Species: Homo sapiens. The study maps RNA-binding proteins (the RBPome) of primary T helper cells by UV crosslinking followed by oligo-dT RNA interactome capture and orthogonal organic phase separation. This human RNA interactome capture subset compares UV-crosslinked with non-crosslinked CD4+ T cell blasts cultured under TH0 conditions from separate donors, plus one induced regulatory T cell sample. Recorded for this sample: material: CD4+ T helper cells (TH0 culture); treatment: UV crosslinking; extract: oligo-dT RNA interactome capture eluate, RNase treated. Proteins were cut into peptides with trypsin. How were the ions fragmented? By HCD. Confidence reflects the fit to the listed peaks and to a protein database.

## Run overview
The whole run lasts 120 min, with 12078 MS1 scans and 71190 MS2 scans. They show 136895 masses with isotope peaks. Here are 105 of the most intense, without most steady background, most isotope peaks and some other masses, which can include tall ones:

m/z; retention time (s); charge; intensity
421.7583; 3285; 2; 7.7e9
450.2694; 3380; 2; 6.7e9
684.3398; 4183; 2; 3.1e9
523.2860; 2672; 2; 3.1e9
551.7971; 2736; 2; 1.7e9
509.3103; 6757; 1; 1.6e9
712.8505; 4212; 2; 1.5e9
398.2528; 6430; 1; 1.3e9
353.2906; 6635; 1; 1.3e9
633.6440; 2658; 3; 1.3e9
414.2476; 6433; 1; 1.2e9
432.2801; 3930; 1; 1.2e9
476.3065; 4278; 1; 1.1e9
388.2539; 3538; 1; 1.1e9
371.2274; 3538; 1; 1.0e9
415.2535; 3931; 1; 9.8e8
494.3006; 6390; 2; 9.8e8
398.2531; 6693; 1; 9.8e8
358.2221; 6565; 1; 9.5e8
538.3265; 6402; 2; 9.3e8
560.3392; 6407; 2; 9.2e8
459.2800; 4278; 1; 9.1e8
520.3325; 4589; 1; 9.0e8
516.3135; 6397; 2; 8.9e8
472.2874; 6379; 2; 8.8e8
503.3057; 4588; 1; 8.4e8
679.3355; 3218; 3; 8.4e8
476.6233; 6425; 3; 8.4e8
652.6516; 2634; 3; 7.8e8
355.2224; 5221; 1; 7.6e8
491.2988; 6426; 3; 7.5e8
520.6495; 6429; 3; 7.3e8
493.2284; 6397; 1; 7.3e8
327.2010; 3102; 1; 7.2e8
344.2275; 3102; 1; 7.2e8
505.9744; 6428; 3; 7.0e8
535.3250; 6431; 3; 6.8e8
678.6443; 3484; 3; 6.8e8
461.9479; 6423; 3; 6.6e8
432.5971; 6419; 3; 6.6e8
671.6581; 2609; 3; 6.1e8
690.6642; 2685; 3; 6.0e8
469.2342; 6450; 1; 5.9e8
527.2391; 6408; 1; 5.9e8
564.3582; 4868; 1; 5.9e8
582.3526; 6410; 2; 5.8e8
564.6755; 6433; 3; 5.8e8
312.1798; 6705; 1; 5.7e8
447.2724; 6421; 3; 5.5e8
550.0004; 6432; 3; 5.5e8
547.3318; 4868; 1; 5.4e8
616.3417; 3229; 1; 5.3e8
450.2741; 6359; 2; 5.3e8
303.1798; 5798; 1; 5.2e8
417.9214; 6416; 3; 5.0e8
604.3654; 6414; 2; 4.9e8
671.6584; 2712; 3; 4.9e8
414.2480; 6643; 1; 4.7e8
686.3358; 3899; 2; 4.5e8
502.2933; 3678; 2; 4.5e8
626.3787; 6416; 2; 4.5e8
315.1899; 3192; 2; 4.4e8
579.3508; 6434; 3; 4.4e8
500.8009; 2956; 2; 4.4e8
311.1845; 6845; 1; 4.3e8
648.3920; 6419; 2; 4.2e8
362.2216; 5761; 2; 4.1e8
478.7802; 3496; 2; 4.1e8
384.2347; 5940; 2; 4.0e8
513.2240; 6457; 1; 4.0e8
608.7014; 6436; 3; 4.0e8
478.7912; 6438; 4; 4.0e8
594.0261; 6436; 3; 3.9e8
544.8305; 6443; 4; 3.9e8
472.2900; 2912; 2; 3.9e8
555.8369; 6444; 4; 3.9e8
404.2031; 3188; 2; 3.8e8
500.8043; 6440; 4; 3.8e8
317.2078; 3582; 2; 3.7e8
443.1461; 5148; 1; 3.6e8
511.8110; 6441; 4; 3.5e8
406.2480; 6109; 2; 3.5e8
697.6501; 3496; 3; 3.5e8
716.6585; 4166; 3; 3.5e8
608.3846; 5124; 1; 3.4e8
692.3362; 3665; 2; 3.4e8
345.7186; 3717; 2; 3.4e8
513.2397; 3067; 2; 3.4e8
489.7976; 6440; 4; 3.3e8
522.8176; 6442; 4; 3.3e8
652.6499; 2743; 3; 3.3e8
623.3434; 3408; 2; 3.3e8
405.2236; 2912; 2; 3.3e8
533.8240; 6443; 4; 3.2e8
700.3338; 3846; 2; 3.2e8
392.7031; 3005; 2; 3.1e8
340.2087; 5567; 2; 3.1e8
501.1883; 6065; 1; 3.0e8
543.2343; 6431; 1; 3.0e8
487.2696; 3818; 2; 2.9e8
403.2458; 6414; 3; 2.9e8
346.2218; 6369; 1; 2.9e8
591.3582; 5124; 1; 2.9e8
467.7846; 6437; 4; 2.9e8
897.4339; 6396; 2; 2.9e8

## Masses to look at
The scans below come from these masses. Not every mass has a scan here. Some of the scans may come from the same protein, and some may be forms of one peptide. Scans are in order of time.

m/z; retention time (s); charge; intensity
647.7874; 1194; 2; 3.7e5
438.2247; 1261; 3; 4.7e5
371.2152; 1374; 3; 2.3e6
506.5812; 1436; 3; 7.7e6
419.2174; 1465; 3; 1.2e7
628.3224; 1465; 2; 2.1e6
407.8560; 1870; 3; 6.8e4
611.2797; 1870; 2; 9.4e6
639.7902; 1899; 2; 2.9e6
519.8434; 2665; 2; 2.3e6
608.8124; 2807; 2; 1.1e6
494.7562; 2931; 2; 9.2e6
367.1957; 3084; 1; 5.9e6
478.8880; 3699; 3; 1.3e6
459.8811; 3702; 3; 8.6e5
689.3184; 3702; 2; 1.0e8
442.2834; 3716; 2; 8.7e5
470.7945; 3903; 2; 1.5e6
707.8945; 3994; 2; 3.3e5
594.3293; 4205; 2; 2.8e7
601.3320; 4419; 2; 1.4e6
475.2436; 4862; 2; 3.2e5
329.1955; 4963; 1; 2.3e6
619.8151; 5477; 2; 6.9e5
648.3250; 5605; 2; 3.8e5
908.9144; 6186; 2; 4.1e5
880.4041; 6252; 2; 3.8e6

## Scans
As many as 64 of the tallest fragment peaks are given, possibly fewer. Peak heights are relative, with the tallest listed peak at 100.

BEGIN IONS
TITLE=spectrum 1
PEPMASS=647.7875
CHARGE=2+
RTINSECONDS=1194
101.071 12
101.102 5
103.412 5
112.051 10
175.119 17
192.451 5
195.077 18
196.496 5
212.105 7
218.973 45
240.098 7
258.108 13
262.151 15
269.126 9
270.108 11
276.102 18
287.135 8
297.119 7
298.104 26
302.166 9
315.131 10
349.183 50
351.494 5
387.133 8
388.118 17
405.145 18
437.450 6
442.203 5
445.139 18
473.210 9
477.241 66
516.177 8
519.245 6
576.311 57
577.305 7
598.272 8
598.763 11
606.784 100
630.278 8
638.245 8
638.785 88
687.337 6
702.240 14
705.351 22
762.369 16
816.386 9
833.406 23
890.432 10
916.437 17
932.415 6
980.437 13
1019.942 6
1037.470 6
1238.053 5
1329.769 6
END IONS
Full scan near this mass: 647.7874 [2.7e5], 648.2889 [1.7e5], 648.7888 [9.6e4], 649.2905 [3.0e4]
Fragment assignments: 175.12 = y1 +R, 262.15 = y2 +S, 349.18 = y3 +S, 477.24 = y4 +Q, 576.31 = y5 +V, 762.37 = y6 +E[+57.0215], 890.43 = y7 +Q, 1037.47 = y8 +M[+15.9949], 258.11 = b2 +QE, 405.15 = b3 +M[+15.9949], 240.10 = b2-H2O, 387.13 = b3-H2O, 388.12 = b3-NH3, 516.18 = b4-NH3, 702.24 = b5-NH3, 101.07 = a1, 638.79 = p-H2O^2+, 276.10 = int M[+15.9949]Q, 287.14 = int QE[+57.0215]-CO, 297.12 = int QE[+57.0215]-H2O, 315.13 = int QE[+57.0215]
Interpretation: QEM[+15.9949]QE[+57.0215]VQSSR, probability 45% or QE[+57.0215]M[+15.9949]QEVQSSR, probability 25% or another sequence or form, probability 30%
Protein: Heterogeneous nuclear ribonucleoproteins A2/B1 (HNRNPA2B1, P22626), if the peptide is right

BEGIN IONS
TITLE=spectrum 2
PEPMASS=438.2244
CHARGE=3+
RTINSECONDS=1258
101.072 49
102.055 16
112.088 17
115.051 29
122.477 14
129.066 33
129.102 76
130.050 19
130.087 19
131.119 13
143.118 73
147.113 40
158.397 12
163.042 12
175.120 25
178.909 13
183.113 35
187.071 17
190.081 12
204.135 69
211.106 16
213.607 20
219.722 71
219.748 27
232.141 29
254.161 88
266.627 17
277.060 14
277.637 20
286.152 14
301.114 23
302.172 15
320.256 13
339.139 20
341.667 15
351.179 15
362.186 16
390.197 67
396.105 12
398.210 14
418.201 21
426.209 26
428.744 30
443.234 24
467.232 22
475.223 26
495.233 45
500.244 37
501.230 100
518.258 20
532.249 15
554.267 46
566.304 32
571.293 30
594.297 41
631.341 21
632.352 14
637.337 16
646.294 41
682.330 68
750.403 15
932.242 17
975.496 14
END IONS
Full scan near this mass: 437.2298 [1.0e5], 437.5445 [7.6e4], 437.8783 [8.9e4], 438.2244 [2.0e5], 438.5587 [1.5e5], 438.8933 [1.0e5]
Fragment assignments: 147.11 = y1 +K, 204.14 = y2 +G, 390.20 = y4 +GE, 518.26 = y5 +Q, 631.34 = y6 +L, 426.21 = b3 +[+57.0215]-RPD, 213.61 = b3^2+, 554.27 = b4 +Q, 277.64 = b4^2+, 682.33 = b5 +Q, 341.67 = b5^2+, 398.21 = b6^2+ +L, 129.10 = y1-H2O, 130.09 = y1-NH3, 500.24 = y5-H2O, 501.23 = y5-NH3, 101.07 = imm(Q), 102.06 = imm(E), 112.09 = imm(R-NH3)
Interpretation: [+57.0215]-RPDQQLQGEGK, probability 60% or RPD[+57.0215]QQLQGEGK, probability 30%
Protein: SERPINE1 mRNA-binding protein 1 (SERBP1, Q8NC51)

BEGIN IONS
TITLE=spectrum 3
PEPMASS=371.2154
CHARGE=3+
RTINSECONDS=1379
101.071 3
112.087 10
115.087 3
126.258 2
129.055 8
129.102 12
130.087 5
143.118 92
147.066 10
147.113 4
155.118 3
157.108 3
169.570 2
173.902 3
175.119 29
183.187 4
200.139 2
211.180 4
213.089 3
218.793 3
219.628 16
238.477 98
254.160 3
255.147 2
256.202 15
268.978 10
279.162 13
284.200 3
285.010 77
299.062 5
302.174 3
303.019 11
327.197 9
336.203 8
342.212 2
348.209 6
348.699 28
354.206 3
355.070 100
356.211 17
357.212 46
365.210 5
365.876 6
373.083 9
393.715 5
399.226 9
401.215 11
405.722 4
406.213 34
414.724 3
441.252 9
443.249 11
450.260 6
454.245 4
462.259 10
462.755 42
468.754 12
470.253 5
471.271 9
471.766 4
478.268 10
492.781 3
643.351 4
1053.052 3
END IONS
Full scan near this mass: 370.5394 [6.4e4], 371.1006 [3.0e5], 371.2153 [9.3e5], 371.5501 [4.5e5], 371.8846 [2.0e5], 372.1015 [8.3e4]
Fragment assignments: 175.12 = y1 +R, 401.22 = y3 +PE, 279.16 = y4^2+ +R, 357.21 = y5^2+ +R, 238.48 = y5^3+, 414.72 = y6^2+ +D, 471.27 = y7^2+ +I, 284.20 = b2 +[+57.0215]-II, 399.23 = b3 +D, 356.21 = b5^2+ +RR, 157.11 = y1-H2O, 348.21 = y5-H2O^2+, 348.70 = y5-NH3^2+, 405.72 = y6-H2O^2+, 406.21 = y6-NH3^2+, 462.26 = y7-H2O^2+, 462.76 = y7-NH3^2+, 143.12 = a1, 256.20 = a2, 365.21 = p-H2O^3+, 254.16 = int RP, 112.09 = imm(R-NH3)
Interpretation: [+57.0215]-IIDRRPER, probability 85% or another sequence or form, probability 15%
Protein: SERPINE1 mRNA-binding protein 1 (SERBP1, Q8NC51)

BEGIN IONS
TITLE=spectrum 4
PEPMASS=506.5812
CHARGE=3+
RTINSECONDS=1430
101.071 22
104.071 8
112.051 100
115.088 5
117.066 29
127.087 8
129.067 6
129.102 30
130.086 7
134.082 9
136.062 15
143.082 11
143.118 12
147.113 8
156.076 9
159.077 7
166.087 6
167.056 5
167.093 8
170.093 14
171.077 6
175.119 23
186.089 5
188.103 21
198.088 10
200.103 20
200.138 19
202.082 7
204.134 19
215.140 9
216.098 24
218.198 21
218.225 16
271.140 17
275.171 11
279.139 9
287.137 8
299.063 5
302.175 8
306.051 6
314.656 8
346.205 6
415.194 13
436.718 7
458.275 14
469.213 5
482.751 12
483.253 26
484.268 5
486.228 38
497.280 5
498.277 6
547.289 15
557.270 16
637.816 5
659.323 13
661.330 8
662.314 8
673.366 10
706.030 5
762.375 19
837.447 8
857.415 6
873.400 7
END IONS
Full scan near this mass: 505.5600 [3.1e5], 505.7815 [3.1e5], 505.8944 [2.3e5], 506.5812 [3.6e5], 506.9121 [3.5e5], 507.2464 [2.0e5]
Fragment assignments: 147.11 = y1 +K, 204.13 = y2 +G, 275.17 = y3 +A, 346.21 = y4 +A, 547.29 = y6 +SN, 661.33 = y7 +N, 762.38 = y8 +T, 216.10 = b2 +[+57.0215]-SA, 287.14 = b3 +A, 415.19 = b4 +Q, 486.23 = b5 +A, 557.27 = b6 +A, 857.42 = b9 +AQT, 129.10 = y1-H2O, 130.09 = y1-NH3, 873.40 = y9-NH3, 436.72 = y9-H2O^2+, 198.09 = b2-H2O, 469.21 = b5-NH3, 117.07 = a1, 188.10 = a2, 200.10 = int AAG, 271.14 = int AAQ, 101.07 = imm(Q)
Interpretation: [+57.0215]-SAAQAAAQTNSNAAGK, probability 75% or another sequence or form, probability 25%
Protein: SERPINE1 mRNA-binding protein 1 (SERBP1, Q8NC51), if the peptide is right

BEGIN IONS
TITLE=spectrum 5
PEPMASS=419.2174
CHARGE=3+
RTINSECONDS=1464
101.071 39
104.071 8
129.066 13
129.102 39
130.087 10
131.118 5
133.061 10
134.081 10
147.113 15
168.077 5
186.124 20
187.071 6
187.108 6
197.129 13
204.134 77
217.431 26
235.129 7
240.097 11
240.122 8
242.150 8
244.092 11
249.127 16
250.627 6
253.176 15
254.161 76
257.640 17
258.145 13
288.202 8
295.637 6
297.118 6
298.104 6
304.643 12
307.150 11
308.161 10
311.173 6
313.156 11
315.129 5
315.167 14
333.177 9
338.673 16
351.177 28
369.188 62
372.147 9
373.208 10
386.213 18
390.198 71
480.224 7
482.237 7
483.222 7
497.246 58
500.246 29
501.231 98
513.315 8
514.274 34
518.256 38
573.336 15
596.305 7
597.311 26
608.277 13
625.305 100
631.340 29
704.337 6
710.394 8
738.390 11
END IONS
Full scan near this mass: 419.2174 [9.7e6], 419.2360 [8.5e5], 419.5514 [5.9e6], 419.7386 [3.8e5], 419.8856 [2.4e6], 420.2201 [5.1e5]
Fragment assignments: 147.11 = y1 +K, 204.13 = y2 +G, 333.18 = y3 +E, 390.20 = y4 +G, 518.26 = y5 +Q, 631.34 = y6 +L, 254.16 = b2 +RP, 369.19 = b3 +D, 497.25 = b4 +Q, 249.13 = b4^2+, 625.31 = b5 +Q, 313.16 = b5^2+, 738.39 = b6 +L, 129.10 = y1-H2O, 130.09 = y1-NH3, 186.12 = y2-H2O, 187.11 = y2-NH3, 315.17 = y3-H2O, 500.25 = y5-H2O, 501.23 = y5-NH3, 250.63 = y5-H2O^2+, 351.18 = b3-H2O, 480.22 = b4-NH3, 240.12 = b4-H2O^2+, 608.28 = b5-NH3, 304.64 = b5-NH3^2+, 597.31 = a5, 710.39 = a6, 187.07 = int GE, 242.15 = int QL, 244.09 = int DQ, 297.12 = int QGE-H2O, 315.13 = int QGE, 101.07 = imm(Q)
Interpretation: RPDQQLQGEGK, probability 99%
Protein: SERPINE1 mRNA-binding protein 1 (SERBP1, Q8NC51)

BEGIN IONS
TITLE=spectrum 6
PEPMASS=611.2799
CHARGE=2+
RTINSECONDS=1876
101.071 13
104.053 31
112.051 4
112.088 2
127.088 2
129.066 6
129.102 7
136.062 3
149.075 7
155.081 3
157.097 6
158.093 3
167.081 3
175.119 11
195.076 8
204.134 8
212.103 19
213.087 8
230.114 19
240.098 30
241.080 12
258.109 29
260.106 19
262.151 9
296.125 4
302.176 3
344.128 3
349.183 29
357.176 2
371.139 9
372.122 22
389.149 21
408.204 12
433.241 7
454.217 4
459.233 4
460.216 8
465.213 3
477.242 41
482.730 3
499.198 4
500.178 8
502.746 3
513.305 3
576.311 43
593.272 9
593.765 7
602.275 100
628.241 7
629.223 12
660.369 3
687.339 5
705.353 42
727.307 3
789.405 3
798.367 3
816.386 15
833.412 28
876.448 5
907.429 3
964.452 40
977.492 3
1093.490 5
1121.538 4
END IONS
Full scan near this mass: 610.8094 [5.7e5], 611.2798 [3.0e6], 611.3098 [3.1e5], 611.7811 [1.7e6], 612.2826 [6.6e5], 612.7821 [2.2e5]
Fragment assignments: 175.12 = y1 +R, 262.15 = y2 +S, 349.18 = y3 +S, 477.24 = y4 +Q, 576.31 = y5 +V, 705.35 = y6 +E, 833.41 = y7 +Q, 964.45 = y8 +M, 482.73 = y8^2+, 1093.49 = y9 +E, 258.11 = b2 +QE, 389.15 = b3 +M, 158.09 = y1-NH3, 459.23 = y4-H2O, 460.22 = y4-NH3, 687.34 = y6-H2O, 816.39 = y7-NH3, 408.20 = y7-H2O^2+, 240.10 = b2-H2O, 241.08 = b2-NH3, 371.14 = b3-H2O, 372.12 = b3-NH3, 499.20 = b4-H2O, 500.18 = b4-NH3, 628.24 = b5-H2O, 629.22 = b5-NH3, 727.31 = b6-H2O, 101.07 = a1, 230.11 = a2, 602.28 = p-H2O^2+, 260.11 = int MQ, 357.18 = int QEV, 104.05 = imm(M), 112.09 = imm(R-NH3)
Interpretation: QEMQEVQSSR, probability 99%
Protein: Heterogeneous nuclear ribonucleoproteins A2/B1 (HNRNPA2B1, P22626)

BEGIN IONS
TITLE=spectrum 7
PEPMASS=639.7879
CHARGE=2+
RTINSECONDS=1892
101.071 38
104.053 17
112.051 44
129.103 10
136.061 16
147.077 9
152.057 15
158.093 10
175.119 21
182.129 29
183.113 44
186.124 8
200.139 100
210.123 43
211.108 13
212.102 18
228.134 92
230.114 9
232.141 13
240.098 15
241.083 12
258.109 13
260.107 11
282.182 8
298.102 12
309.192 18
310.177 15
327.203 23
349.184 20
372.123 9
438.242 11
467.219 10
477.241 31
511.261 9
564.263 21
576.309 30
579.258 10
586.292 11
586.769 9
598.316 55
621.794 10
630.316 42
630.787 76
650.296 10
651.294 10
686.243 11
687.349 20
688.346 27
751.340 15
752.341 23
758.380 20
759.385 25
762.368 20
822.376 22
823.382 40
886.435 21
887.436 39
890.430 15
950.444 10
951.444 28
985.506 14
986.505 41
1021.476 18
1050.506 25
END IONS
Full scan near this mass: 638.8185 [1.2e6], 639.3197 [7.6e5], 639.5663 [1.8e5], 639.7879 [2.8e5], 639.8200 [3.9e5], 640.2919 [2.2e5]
Against scan 6, the neutral mass is about 57.02 Da heavier. Recurring here: scan 6's b2, y1, y3, y4 and y5. Shifted by that mass: that scan's y6 to 762.37, y7 to 890.43, y8 to 1021.48.
Fragment assignments: 175.12 = y1 +R, 349.18 = y3 +SS, 477.24 = y4 +Q, 576.31 = y5 +V, 762.37 = y6 +E[+57.0215], 890.43 = y7 +Q, 1021.48 = y8 +M, 258.11 = b2 +QE, 158.09 = y1-NH3, 240.10 = b2-H2O, 241.08 = b2-NH3, 372.12 = b3-NH3, 686.24 = b5-NH3, 101.07 = a1, 230.11 = a2, 630.79 = p-H2O^2+, 104.05 = imm(M)
Interpretation: QEMQE[+57.0215]VQSSR, probability 90%
Protein: Heterogeneous nuclear ribonucleoproteins A2/B1 (HNRNPA2B1, P22626)

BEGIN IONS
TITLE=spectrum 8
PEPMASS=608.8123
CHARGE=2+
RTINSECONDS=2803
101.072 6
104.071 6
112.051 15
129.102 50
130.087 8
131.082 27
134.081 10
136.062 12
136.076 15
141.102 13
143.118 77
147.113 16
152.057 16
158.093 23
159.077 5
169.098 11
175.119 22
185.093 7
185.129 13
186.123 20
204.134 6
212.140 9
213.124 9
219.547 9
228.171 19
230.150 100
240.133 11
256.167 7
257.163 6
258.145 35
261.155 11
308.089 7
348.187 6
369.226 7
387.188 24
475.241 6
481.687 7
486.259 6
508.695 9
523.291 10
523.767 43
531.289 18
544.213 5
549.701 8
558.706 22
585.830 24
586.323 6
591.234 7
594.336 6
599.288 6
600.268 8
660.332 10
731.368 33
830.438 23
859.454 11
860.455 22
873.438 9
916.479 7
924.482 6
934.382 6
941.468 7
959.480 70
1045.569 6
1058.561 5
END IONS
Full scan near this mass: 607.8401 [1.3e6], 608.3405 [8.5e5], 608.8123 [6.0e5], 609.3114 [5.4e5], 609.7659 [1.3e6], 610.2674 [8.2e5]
Fragment assignments: 175.12 = y1 +R, 531.29 = y5, 660.33 = y6 +E, 731.37 = y7 +A, 830.44 = y8 +V, 959.48 = y9 +E, 159.08 = b1 +[+57.0215]-T, 258.15 = b2 +V, 387.19 = b3 +E, 486.26 = b4 +V, 158.09 = y1-NH3, 257.16 = y2-NH3, 941.47 = y9-H2O, 240.13 = b2-H2O, 131.08 = a1, 230.15 = a2
Interpretation: [+57.0215]-TVEVAEGEAVR, probability 80% or another sequence or form, probability 20%
Protein: Protein LYRIC (MTDH, Q86UE4), if the peptide is right

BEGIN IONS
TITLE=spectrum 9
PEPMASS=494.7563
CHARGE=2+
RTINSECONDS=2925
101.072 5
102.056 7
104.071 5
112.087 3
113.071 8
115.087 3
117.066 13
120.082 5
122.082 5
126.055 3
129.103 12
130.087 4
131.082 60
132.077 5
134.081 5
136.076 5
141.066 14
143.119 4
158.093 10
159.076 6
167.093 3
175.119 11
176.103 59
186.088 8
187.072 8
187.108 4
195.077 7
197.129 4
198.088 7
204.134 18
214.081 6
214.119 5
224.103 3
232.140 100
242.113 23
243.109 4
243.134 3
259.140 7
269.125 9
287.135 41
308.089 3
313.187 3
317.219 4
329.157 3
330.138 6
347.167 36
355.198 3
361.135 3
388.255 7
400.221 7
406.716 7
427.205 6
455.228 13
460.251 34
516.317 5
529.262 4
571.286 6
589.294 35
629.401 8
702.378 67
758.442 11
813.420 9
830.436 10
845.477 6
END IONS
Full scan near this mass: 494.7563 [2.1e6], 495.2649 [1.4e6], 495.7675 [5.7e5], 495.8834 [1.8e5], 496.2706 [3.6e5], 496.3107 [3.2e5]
Fragment assignments: none made
Interpretation: unknown

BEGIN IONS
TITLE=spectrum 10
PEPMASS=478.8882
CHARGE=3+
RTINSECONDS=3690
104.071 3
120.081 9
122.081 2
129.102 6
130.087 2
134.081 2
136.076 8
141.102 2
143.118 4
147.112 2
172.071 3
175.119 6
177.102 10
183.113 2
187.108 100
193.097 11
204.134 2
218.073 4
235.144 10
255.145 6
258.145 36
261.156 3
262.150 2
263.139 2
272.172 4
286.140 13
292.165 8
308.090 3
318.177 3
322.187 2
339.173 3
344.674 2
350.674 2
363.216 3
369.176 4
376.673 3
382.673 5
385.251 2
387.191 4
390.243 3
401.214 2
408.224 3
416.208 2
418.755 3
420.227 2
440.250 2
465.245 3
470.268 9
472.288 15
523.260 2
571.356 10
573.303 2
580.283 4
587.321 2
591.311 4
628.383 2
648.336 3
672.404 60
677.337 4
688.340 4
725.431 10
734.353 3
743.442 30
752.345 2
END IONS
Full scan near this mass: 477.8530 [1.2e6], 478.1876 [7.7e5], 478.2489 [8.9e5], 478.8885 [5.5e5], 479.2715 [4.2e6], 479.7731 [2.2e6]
Fragment assignments: 175.12 = y1 +R, 322.19 = y2 +F, 523.26 = y4 +SN, 580.28 = y5 +G, 677.34 = y6 +P, 339.17 = y6^2+, 734.35 = y7 +G, 416.21 = y8^2+ +P, 172.07 = b2 +[+57.0215]-GG, 120.08 = imm(F)
Interpretation: [+57.0215]-GGGGNFGPGPGSNFR, probability 35% or another sequence or form, probability 65%
Protein: Heterogeneous nuclear ribonucleoproteins A2/B1 (HNRNPA2B1, P22626), if the peptide is right

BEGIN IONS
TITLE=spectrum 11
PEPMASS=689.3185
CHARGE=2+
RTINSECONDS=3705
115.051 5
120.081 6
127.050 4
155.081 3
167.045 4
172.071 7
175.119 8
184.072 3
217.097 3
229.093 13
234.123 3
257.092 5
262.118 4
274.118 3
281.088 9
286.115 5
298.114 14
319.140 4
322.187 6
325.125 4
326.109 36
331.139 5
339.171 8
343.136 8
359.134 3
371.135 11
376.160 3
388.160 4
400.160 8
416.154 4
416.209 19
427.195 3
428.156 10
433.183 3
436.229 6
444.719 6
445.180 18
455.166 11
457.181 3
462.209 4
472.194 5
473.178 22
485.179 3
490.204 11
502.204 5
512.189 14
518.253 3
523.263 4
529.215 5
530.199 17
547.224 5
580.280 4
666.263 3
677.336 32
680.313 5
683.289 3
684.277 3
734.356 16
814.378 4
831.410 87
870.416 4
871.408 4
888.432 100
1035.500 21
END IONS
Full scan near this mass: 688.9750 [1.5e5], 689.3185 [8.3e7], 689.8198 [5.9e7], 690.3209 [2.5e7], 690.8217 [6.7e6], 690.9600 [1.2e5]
Fragment assignments: 175.12 = y1 +R, 322.19 = y2 +F, 436.23 = y3 +N, 523.26 = y4 +S, 580.28 = y5 +G, 677.34 = y6 +P, 734.36 = y7 +G, 831.41 = y8 +P, 416.21 = y8^2+, 888.43 = y9 +G, 444.72 = y9^2+, 1035.50 = y10 +F, 518.25 = y10^2+, 115.05 = b2 +GG, 172.07 = b3 +G, 229.09 = b4 +G, 343.14 = b5 +N, 490.20 = b6 +F, 547.22 = b7 +G, 814.38 = y8-NH3, 870.42 = y9-H2O, 871.41 = y9-NH3, 325.13 = b5-H2O, 326.11 = b5-NH3, 472.19 = b6-H2O, 473.18 = b6-NH3, 529.22 = b7-H2O, 530.20 = b7-NH3, 683.29 = b9-H2O, 684.28 = b9-NH3, 462.21 = a6, 680.31 = p-H2O^2+, 155.08 = int GP, 234.12 = int NF-CO, 262.12 = int NF, 286.12 = int GGGN, 319.14 = int GNF, 376.16 = int GGNF, 120.08 = imm(F)
Interpretation: GGGGNFGPGPGSNFR, probability 99%
Protein: Heterogeneous nuclear ribonucleoproteins A2/B1 (HNRNPA2B1, P22626)

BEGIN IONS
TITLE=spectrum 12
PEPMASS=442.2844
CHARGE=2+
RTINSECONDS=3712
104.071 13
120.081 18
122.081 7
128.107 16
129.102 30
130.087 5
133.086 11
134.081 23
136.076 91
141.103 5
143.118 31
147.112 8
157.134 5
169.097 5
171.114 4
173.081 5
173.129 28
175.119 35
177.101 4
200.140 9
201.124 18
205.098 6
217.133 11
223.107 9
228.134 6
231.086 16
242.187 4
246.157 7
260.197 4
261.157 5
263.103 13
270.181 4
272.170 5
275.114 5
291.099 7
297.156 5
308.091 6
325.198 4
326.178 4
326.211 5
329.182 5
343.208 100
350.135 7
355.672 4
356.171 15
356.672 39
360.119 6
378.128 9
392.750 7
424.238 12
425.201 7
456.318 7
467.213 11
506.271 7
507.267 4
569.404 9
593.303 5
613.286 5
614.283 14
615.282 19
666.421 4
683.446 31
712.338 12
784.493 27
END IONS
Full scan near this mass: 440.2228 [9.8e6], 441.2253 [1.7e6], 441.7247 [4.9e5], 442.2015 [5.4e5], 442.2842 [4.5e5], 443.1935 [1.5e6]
Fragment assignments: 147.11 = y1 +K, 260.20 = y2 +L, 456.32 = y4 +PV, 569.40 = y5 +I, 683.45 = y6 +N, 201.12 = b2 +TV, 129.10 = y1-H2O, 130.09 = y1-NH3, 242.19 = y2-H2O, 666.42 = y6-NH3, 297.16 = b3-H2O, 173.13 = a2
Interpretation: TVNIPVLK, probability 85% or another sequence or form, probability 15%
Protein: tRNA (guanine(37)-N(1))-methyltransferase (TRMT5, Q32P41)

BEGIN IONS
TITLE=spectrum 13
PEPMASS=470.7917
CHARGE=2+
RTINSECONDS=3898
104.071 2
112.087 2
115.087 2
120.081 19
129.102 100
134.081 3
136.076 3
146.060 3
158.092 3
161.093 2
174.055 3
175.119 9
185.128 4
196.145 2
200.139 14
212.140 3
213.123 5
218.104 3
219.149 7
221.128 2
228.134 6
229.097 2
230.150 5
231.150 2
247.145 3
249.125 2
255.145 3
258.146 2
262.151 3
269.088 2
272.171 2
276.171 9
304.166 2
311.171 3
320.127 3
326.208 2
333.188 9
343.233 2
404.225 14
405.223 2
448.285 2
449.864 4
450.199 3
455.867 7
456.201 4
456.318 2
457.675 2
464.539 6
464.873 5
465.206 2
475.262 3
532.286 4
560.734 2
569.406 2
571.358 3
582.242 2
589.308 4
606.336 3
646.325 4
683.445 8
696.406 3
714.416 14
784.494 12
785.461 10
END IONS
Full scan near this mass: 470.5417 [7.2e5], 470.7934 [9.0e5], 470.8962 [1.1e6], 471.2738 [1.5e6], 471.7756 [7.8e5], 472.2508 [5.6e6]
Fragment assignments: 456.32 = y4, 569.41 = y5 +I, 683.45 = y6 +N, 258.15 = b2 +[+57.0215]-TV, 129.10 = y1-H2O, 230.15 = a2
Interpretation: [+57.0215]-TVNIPVLK, probability 30% or another sequence or form, probability 70%
Protein: tRNA (guanine(37)-N(1))-methyltransferase (TRMT5, Q32P41), if the peptide is right

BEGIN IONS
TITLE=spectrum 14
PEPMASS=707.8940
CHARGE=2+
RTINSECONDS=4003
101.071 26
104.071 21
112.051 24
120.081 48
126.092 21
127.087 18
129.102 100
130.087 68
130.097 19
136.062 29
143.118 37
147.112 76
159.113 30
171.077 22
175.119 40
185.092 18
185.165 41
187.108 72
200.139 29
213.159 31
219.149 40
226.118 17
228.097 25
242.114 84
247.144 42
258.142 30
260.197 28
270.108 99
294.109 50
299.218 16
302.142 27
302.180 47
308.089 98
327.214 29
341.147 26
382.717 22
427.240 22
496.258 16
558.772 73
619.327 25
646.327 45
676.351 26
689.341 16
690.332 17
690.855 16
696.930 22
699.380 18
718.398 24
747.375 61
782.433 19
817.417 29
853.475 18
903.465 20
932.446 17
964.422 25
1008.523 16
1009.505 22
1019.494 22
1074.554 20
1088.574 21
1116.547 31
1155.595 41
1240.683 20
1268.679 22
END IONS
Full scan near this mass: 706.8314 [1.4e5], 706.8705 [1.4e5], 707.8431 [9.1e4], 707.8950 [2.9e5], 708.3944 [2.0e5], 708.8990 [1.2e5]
Fragment assignments: 147.11 = y1 +K, 260.20 = y2 +L, 496.26 = y9^2+, 1088.57 = y10 +P, 327.21 = b2 +[+57.0215]-RI, 782.43 = b6, 853.48 = b7 +A, 427.24 = b7^2+, 1155.60 = b10 +SSQ, 1268.68 = b11 +L, 129.10 = y1-H2O, 130.09 = y1-NH3, 382.72 = b6-H2O^2+, 299.22 = a2, 1240.68 = a11, 699.38 = p-NH3^2+, 101.07 = imm(Q)
Interpretation: [+57.0215]-RIPWTAASSQLK, probability 40% or another sequence or form, probability 60%
Protein: SRA stem-loop-interacting RNA-binding protein, mitochondrial (SLIRP, Q9GZT3), if the peptide is right

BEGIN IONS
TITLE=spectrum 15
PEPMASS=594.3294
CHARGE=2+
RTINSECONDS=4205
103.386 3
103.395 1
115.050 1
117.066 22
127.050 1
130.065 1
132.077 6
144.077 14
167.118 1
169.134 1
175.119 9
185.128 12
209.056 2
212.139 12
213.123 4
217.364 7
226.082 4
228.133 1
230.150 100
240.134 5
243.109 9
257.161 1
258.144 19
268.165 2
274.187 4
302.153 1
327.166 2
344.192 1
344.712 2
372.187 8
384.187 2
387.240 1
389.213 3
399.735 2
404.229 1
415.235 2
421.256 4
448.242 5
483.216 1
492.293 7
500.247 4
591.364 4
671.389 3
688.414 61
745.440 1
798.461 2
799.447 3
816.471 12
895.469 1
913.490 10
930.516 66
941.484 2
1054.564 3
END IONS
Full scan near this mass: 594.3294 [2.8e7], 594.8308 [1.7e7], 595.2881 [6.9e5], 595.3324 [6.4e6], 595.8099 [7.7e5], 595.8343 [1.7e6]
Fragment assignments: 175.12 = y1 +R, 274.19 = y2 +V, 421.26 = y3 +F, 492.29 = y4 +A, 591.36 = y5 +V, 688.41 = y6 +P, 344.71 = y6^2+, 816.47 = y7 +Q, 930.52 = y8 +N, 258.14 = b2 +[+57.0215]-SI, 372.19 = b3 +N, 500.25 = b4 +Q, 257.16 = y2-NH3, 404.23 = y3-NH3, 671.39 = y6-NH3, 799.45 = y7-NH3, 913.49 = y8-NH3, 240.13 = b2-H2O, 483.22 = b4-NH3, 117.07 = a1, 230.15 = a2, 344.19 = a3, 228.13 = int IN, 243.11 = int NQ, 268.17 = int PVA, 415.24 = int PVAF
Interpretation: [+57.0215]-SINQPVAFVR, probability 65% or another sequence or form, probability 35%
Protein: SRA stem-loop-interacting RNA-binding protein, mitochondrial (SLIRP, Q9GZT3), if the peptide is right

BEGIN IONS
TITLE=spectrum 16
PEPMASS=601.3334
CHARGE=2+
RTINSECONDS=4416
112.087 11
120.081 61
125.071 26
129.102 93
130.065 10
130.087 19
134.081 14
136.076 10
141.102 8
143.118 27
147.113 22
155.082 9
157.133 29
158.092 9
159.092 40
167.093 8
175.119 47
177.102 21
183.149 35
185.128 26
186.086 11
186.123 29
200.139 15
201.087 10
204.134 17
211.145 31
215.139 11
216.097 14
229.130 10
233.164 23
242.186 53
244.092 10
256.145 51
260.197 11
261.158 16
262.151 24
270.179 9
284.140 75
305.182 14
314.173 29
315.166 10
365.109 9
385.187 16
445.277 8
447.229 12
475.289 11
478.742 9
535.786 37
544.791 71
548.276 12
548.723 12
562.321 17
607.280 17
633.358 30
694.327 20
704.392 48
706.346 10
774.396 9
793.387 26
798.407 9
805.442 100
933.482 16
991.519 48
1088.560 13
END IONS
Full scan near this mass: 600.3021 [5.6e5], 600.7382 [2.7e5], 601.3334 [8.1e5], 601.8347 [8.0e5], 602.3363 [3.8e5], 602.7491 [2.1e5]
Fragment assignments: 147.11 = y1 +K, 260.20 = y2 +L, 475.29 = y4 +SQ, 562.32 = y5 +S, 633.36 = y6 +A, 704.39 = y7 +A, 805.44 = y8 +T, 991.52 = y9 +W, 1088.56 = y10 +P, 544.79 = y10^2+, 211.15 = b2 +IP, 129.10 = y1-H2O, 130.09 = y1-NH3, 242.19 = y2-H2O, 535.79 = y10-H2O^2+, 183.15 = a2, 385.19 = int PWT, 159.09 = imm(W)
Interpretation: IPWTAASSQLK, probability 99%
Protein: SRA stem-loop-interacting RNA-binding protein, mitochondrial (SLIRP, Q9GZT3)

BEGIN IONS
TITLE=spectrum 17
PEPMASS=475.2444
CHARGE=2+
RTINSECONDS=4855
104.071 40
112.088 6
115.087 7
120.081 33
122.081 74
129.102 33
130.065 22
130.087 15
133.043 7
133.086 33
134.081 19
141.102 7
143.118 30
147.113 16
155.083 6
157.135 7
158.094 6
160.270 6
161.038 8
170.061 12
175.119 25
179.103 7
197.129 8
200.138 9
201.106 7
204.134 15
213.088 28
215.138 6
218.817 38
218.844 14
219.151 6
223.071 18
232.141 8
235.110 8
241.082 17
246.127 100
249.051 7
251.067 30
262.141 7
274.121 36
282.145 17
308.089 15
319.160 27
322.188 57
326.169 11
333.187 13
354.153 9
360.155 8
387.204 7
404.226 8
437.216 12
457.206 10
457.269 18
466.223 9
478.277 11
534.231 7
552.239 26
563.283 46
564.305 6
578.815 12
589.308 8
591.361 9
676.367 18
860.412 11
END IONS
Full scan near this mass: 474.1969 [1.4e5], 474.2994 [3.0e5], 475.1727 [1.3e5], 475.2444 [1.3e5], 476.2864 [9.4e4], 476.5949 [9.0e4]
Fragment assignments: 147.11 = y1 +K, 319.16 = y2 +D[+57.0215], 466.22 = y3 +F, 563.28 = y4 +P, 282.15 = y4^2+, 676.37 = y5 +L, 274.12 = b2 +C[+57.0215]I, 387.20 = b3 +L, 129.10 = y1-H2O, 130.09 = y1-NH3, 133.04 = a1, 246.13 = a2, 120.08 = imm(F)
Interpretation: C[+57.0215]ILPFD[+57.0215]K, probability 75% or another sequence or form, probability 25%
Protein: SRA stem-loop-interacting RNA-binding protein, mitochondrial (SLIRP, Q9GZT3), if the peptide is right

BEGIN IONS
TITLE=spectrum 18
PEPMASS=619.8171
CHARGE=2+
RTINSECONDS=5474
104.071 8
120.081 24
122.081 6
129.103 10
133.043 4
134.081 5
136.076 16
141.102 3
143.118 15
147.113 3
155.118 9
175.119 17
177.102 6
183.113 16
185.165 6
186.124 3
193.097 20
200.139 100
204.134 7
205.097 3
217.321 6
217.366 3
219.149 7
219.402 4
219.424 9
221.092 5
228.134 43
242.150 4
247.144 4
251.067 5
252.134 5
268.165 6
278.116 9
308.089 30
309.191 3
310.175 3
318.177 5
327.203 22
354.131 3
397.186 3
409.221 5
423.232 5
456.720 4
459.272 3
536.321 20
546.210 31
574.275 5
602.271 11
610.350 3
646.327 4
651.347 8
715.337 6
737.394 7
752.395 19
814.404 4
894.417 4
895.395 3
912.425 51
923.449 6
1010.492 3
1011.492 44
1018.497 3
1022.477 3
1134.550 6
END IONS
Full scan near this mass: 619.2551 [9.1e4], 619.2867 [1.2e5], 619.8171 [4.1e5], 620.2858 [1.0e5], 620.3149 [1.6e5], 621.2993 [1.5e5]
Fragment assignments: 175.12 = y1 +R, 423.23 = y3 +FT, 536.32 = y4 +L, 651.35 = y5 +D, 752.40 = y6 +T, 912.43 = y7 +C[+57.0215], 456.72 = y7^2+, 1011.49 = y8 +V, 228.13 = b2 +NL, 327.20 = b3 +V, 894.42 = y7-H2O, 895.40 = y7-NH3, 309.19 = b3-H2O, 310.18 = b3-NH3, 200.14 = a2, 120.08 = imm(F), 133.04 = imm(C(cam))
Interpretation: NLVC[+57.0215]TDLFTR, probability 90%
Protein: Probable ATP-dependent RNA helicase DDX6 (DDX6, P26196)

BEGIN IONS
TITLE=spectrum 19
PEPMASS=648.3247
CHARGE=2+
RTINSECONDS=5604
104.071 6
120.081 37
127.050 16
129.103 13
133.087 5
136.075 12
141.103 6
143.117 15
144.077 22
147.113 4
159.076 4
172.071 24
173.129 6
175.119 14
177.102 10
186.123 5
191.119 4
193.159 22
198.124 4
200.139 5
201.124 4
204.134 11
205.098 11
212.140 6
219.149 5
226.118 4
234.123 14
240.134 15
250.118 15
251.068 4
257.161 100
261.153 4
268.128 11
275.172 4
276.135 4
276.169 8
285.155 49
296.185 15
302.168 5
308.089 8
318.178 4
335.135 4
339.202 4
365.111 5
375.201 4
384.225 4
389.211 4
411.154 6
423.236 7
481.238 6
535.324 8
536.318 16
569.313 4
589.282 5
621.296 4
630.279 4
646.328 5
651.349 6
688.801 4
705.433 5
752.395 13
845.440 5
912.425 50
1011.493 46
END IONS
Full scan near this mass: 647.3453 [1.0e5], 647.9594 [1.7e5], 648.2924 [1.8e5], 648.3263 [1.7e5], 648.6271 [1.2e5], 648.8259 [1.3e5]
Against scan 18, the neutral mass is about 57.02 Da heavier. Recurring here: scan 18's y1, y3, y4, y5, y6, y7 and y8. Shifted by that mass: that scan's b2 to 285.16, b3 to 384.23.
Fragment assignments: 175.12 = y1 +R, 276.17 = y2 +T, 423.24 = y3 +F, 536.32 = y4 +L, 651.35 = y5 +D, 752.40 = y6 +T, 912.43 = y7 +C[+57.0215], 1011.49 = y8 +V, 172.07 = b1 +[+57.0215]-N, 285.16 = b2 +L, 384.23 = b3 +V, 268.13 = b2-NH3, 144.08 = a1, 257.16 = a2, 120.08 = imm(F)
Interpretation: [+57.0215]-NLVC[+57.0215]TDLFTR, probability 85% or another sequence or form, probability 15%
Protein: Probable ATP-dependent RNA helicase DDX6 (DDX6, P26196)

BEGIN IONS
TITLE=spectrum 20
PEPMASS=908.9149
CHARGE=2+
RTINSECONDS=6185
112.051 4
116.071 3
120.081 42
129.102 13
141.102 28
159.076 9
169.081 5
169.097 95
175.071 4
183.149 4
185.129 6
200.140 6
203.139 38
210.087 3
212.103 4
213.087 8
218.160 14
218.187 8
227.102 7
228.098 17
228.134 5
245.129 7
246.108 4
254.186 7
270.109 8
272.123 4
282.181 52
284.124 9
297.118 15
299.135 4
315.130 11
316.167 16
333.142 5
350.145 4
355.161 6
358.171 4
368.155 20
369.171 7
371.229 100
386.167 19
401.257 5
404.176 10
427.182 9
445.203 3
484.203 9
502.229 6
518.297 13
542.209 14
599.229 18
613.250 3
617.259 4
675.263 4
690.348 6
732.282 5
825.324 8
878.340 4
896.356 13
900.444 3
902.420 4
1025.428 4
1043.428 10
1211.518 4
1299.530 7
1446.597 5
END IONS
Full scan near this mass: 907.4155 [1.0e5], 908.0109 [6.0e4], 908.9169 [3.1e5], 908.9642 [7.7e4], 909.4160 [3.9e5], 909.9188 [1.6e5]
Fragment assignments: 203.14 = y2 +LA, 371.23 = y4 +PA, 518.30 = y5 +F, 175.07 = b2 +SS, 246.11 = b3 +A, 333.14 = b4 +S, 404.18 = b5 +A, 1299.53 = b13, 1446.60 = b14 +F, 185.13 = y2-H2O, 228.10 = b3-H2O, 315.13 = b4-H2O, 386.17 = b5-H2O, 282.18 = int PAL, 284.12 = int APD, 316.17 = int AFP, 355.16 = int PE[+57.0215]A, 427.18 = int PDVD, 502.23 = int PE[+57.0215]AF, 542.21 = int PDVDD, 120.08 = imm(F)
Interpretation: SSASAPDVDDPE[+57.0215]AFPALA, probability 15% or SSASAPDVD[+57.0215]DPEAFPALA, probability 10% or SSASAPDVDD[+57.0215]PEAFPALA, probability 10% or another sequence or form, probability 65%
Protein: SERPINE1 mRNA-binding protein 1 (SERBP1, Q8NC51), if the peptide is right

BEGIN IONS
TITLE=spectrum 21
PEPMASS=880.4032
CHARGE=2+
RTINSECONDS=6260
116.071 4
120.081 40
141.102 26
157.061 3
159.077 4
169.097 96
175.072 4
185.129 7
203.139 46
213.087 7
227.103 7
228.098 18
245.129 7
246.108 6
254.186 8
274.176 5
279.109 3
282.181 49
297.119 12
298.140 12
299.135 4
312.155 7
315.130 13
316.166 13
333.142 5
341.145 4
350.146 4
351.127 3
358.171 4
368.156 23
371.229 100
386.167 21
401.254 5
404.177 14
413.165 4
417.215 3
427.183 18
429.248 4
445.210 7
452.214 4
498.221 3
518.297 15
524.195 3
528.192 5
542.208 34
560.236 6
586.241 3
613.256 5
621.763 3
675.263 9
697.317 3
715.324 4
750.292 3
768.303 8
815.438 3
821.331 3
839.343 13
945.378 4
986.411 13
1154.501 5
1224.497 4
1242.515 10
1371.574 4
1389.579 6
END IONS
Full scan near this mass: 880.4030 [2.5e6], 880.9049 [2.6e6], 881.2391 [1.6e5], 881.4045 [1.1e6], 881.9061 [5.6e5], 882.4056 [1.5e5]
Fragment assignments: 203.14 = y2 +LA, 274.18 = y3 +A, 371.23 = y4 +P, 518.30 = y5 +F, 175.07 = b2 +SS, 246.11 = b3 +A, 333.14 = b4 +S, 404.18 = b5 +A, 715.32 = b8 +PDV, 945.38 = b10 +DD, 1242.52 = b13 +PEA, 1389.58 = b14 +F, 185.13 = y2-H2O, 157.06 = b2-H2O, 228.10 = b3-H2O, 315.13 = b4-H2O, 386.17 = b5-H2O, 697.32 = b8-H2O, 1224.50 = b13-H2O, 1371.57 = b14-H2O, 141.10 = int AP-CO, 159.08 = int SA, 169.10 = int AP, 213.09 = int PD, 227.10 = int PE, 245.13 = int FP, 282.18 = int PAL, 298.14 = int PEA, 312.16 = int PDV, 316.17 = int AFP, 413.17 = int DPEA, 427.18 = int PDVD, 429.25 = int FPAL, 445.21 = int PEAF, 542.21 = int PDVDD, 120.08 = imm(F)
Interpretation: SSASAPDVDDPEAFPALA, probability 99%
Protein: SERPINE1 mRNA-binding protein 1 (SERBP1, Q8NC51)

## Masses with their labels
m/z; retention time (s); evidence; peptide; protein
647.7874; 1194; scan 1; QEM[+15.9949]QE[+57.0215]VQSSR (only a guess); HNRNPA2B1, if the peptide is right
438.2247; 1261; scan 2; [+57.0215]-RPDQQLQGEGK (site uncertain); SERBP1
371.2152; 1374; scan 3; [+57.0215]-IIDRRPER; SERBP1
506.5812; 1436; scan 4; [+57.0215]-SAAQAAAQTNSNAAGK (uncertain); SERBP1, if the peptide is right
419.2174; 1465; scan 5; RPDQQLQGEGK; SERBP1
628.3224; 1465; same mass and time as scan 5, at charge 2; RPDQQLQGEGK; SERBP1
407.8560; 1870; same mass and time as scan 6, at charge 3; QEMQEVQSSR; HNRNPA2B1
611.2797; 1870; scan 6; QEMQEVQSSR; HNRNPA2B1
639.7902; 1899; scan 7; QEMQE[+57.0215]VQSSR; HNRNPA2B1
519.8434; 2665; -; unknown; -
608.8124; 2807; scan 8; [+57.0215]-TVEVAEGEAVR (uncertain); MTDH, if the peptide is right
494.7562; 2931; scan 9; unknown; -
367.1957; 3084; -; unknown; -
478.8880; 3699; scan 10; [+57.0215]-GGGGNFGPGPGSNFR (only a guess); HNRNPA2B1, if the peptide is right
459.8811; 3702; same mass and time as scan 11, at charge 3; GGGGNFGPGPGSNFR; HNRNPA2B1
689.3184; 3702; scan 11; GGGGNFGPGPGSNFR; HNRNPA2B1
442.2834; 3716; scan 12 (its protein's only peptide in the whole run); TVNIPVLK; TRMT5 (rests on one peptide)
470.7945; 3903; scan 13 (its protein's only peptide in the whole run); [+57.0215]-TVNIPVLK (only a guess); TRMT5, if the peptide is right (rests on one peptide)
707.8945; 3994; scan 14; [+57.0215]-RIPWTAASSQLK (only a guess); SLIRP, if the peptide is right
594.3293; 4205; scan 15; [+57.0215]-SINQPVAFVR (uncertain); SLIRP, if the peptide is right
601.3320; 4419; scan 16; IPWTAASSQLK; SLIRP
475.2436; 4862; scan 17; C[+57.0215]ILPFD[+57.0215]K (uncertain); SLIRP, if the peptide is right
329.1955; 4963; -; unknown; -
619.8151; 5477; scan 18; NLVC[+57.0215]TDLFTR; DDX6
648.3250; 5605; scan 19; [+57.0215]-NLVC[+57.0215]TDLFTR; DDX6
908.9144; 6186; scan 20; SSASAPDVDDPE[+57.0215]AFPALA (only a guess); SERBP1, if the peptide is right
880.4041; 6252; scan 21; SSASAPDVDDPEAFPALA; SERBP1

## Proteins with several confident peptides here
- Scans 2, 3, 5 and 21: 3 peptides of SERPINE1 mRNA-binding protein 1 (SERBP1, Q8NC51). These scans cover residues 112-130 and 391-408 of its 408 residues. Scans 4 and 20 may belong here too.
- Scans 6, 7 and 11: 2 peptides of Heterogeneous nuclear ribonucleoproteins A2/B1 (HNRNPA2B1, P22626). These scans cover residues 191-200 and 214-228 of its 353 residues. Scans 1 and 10 may belong here too.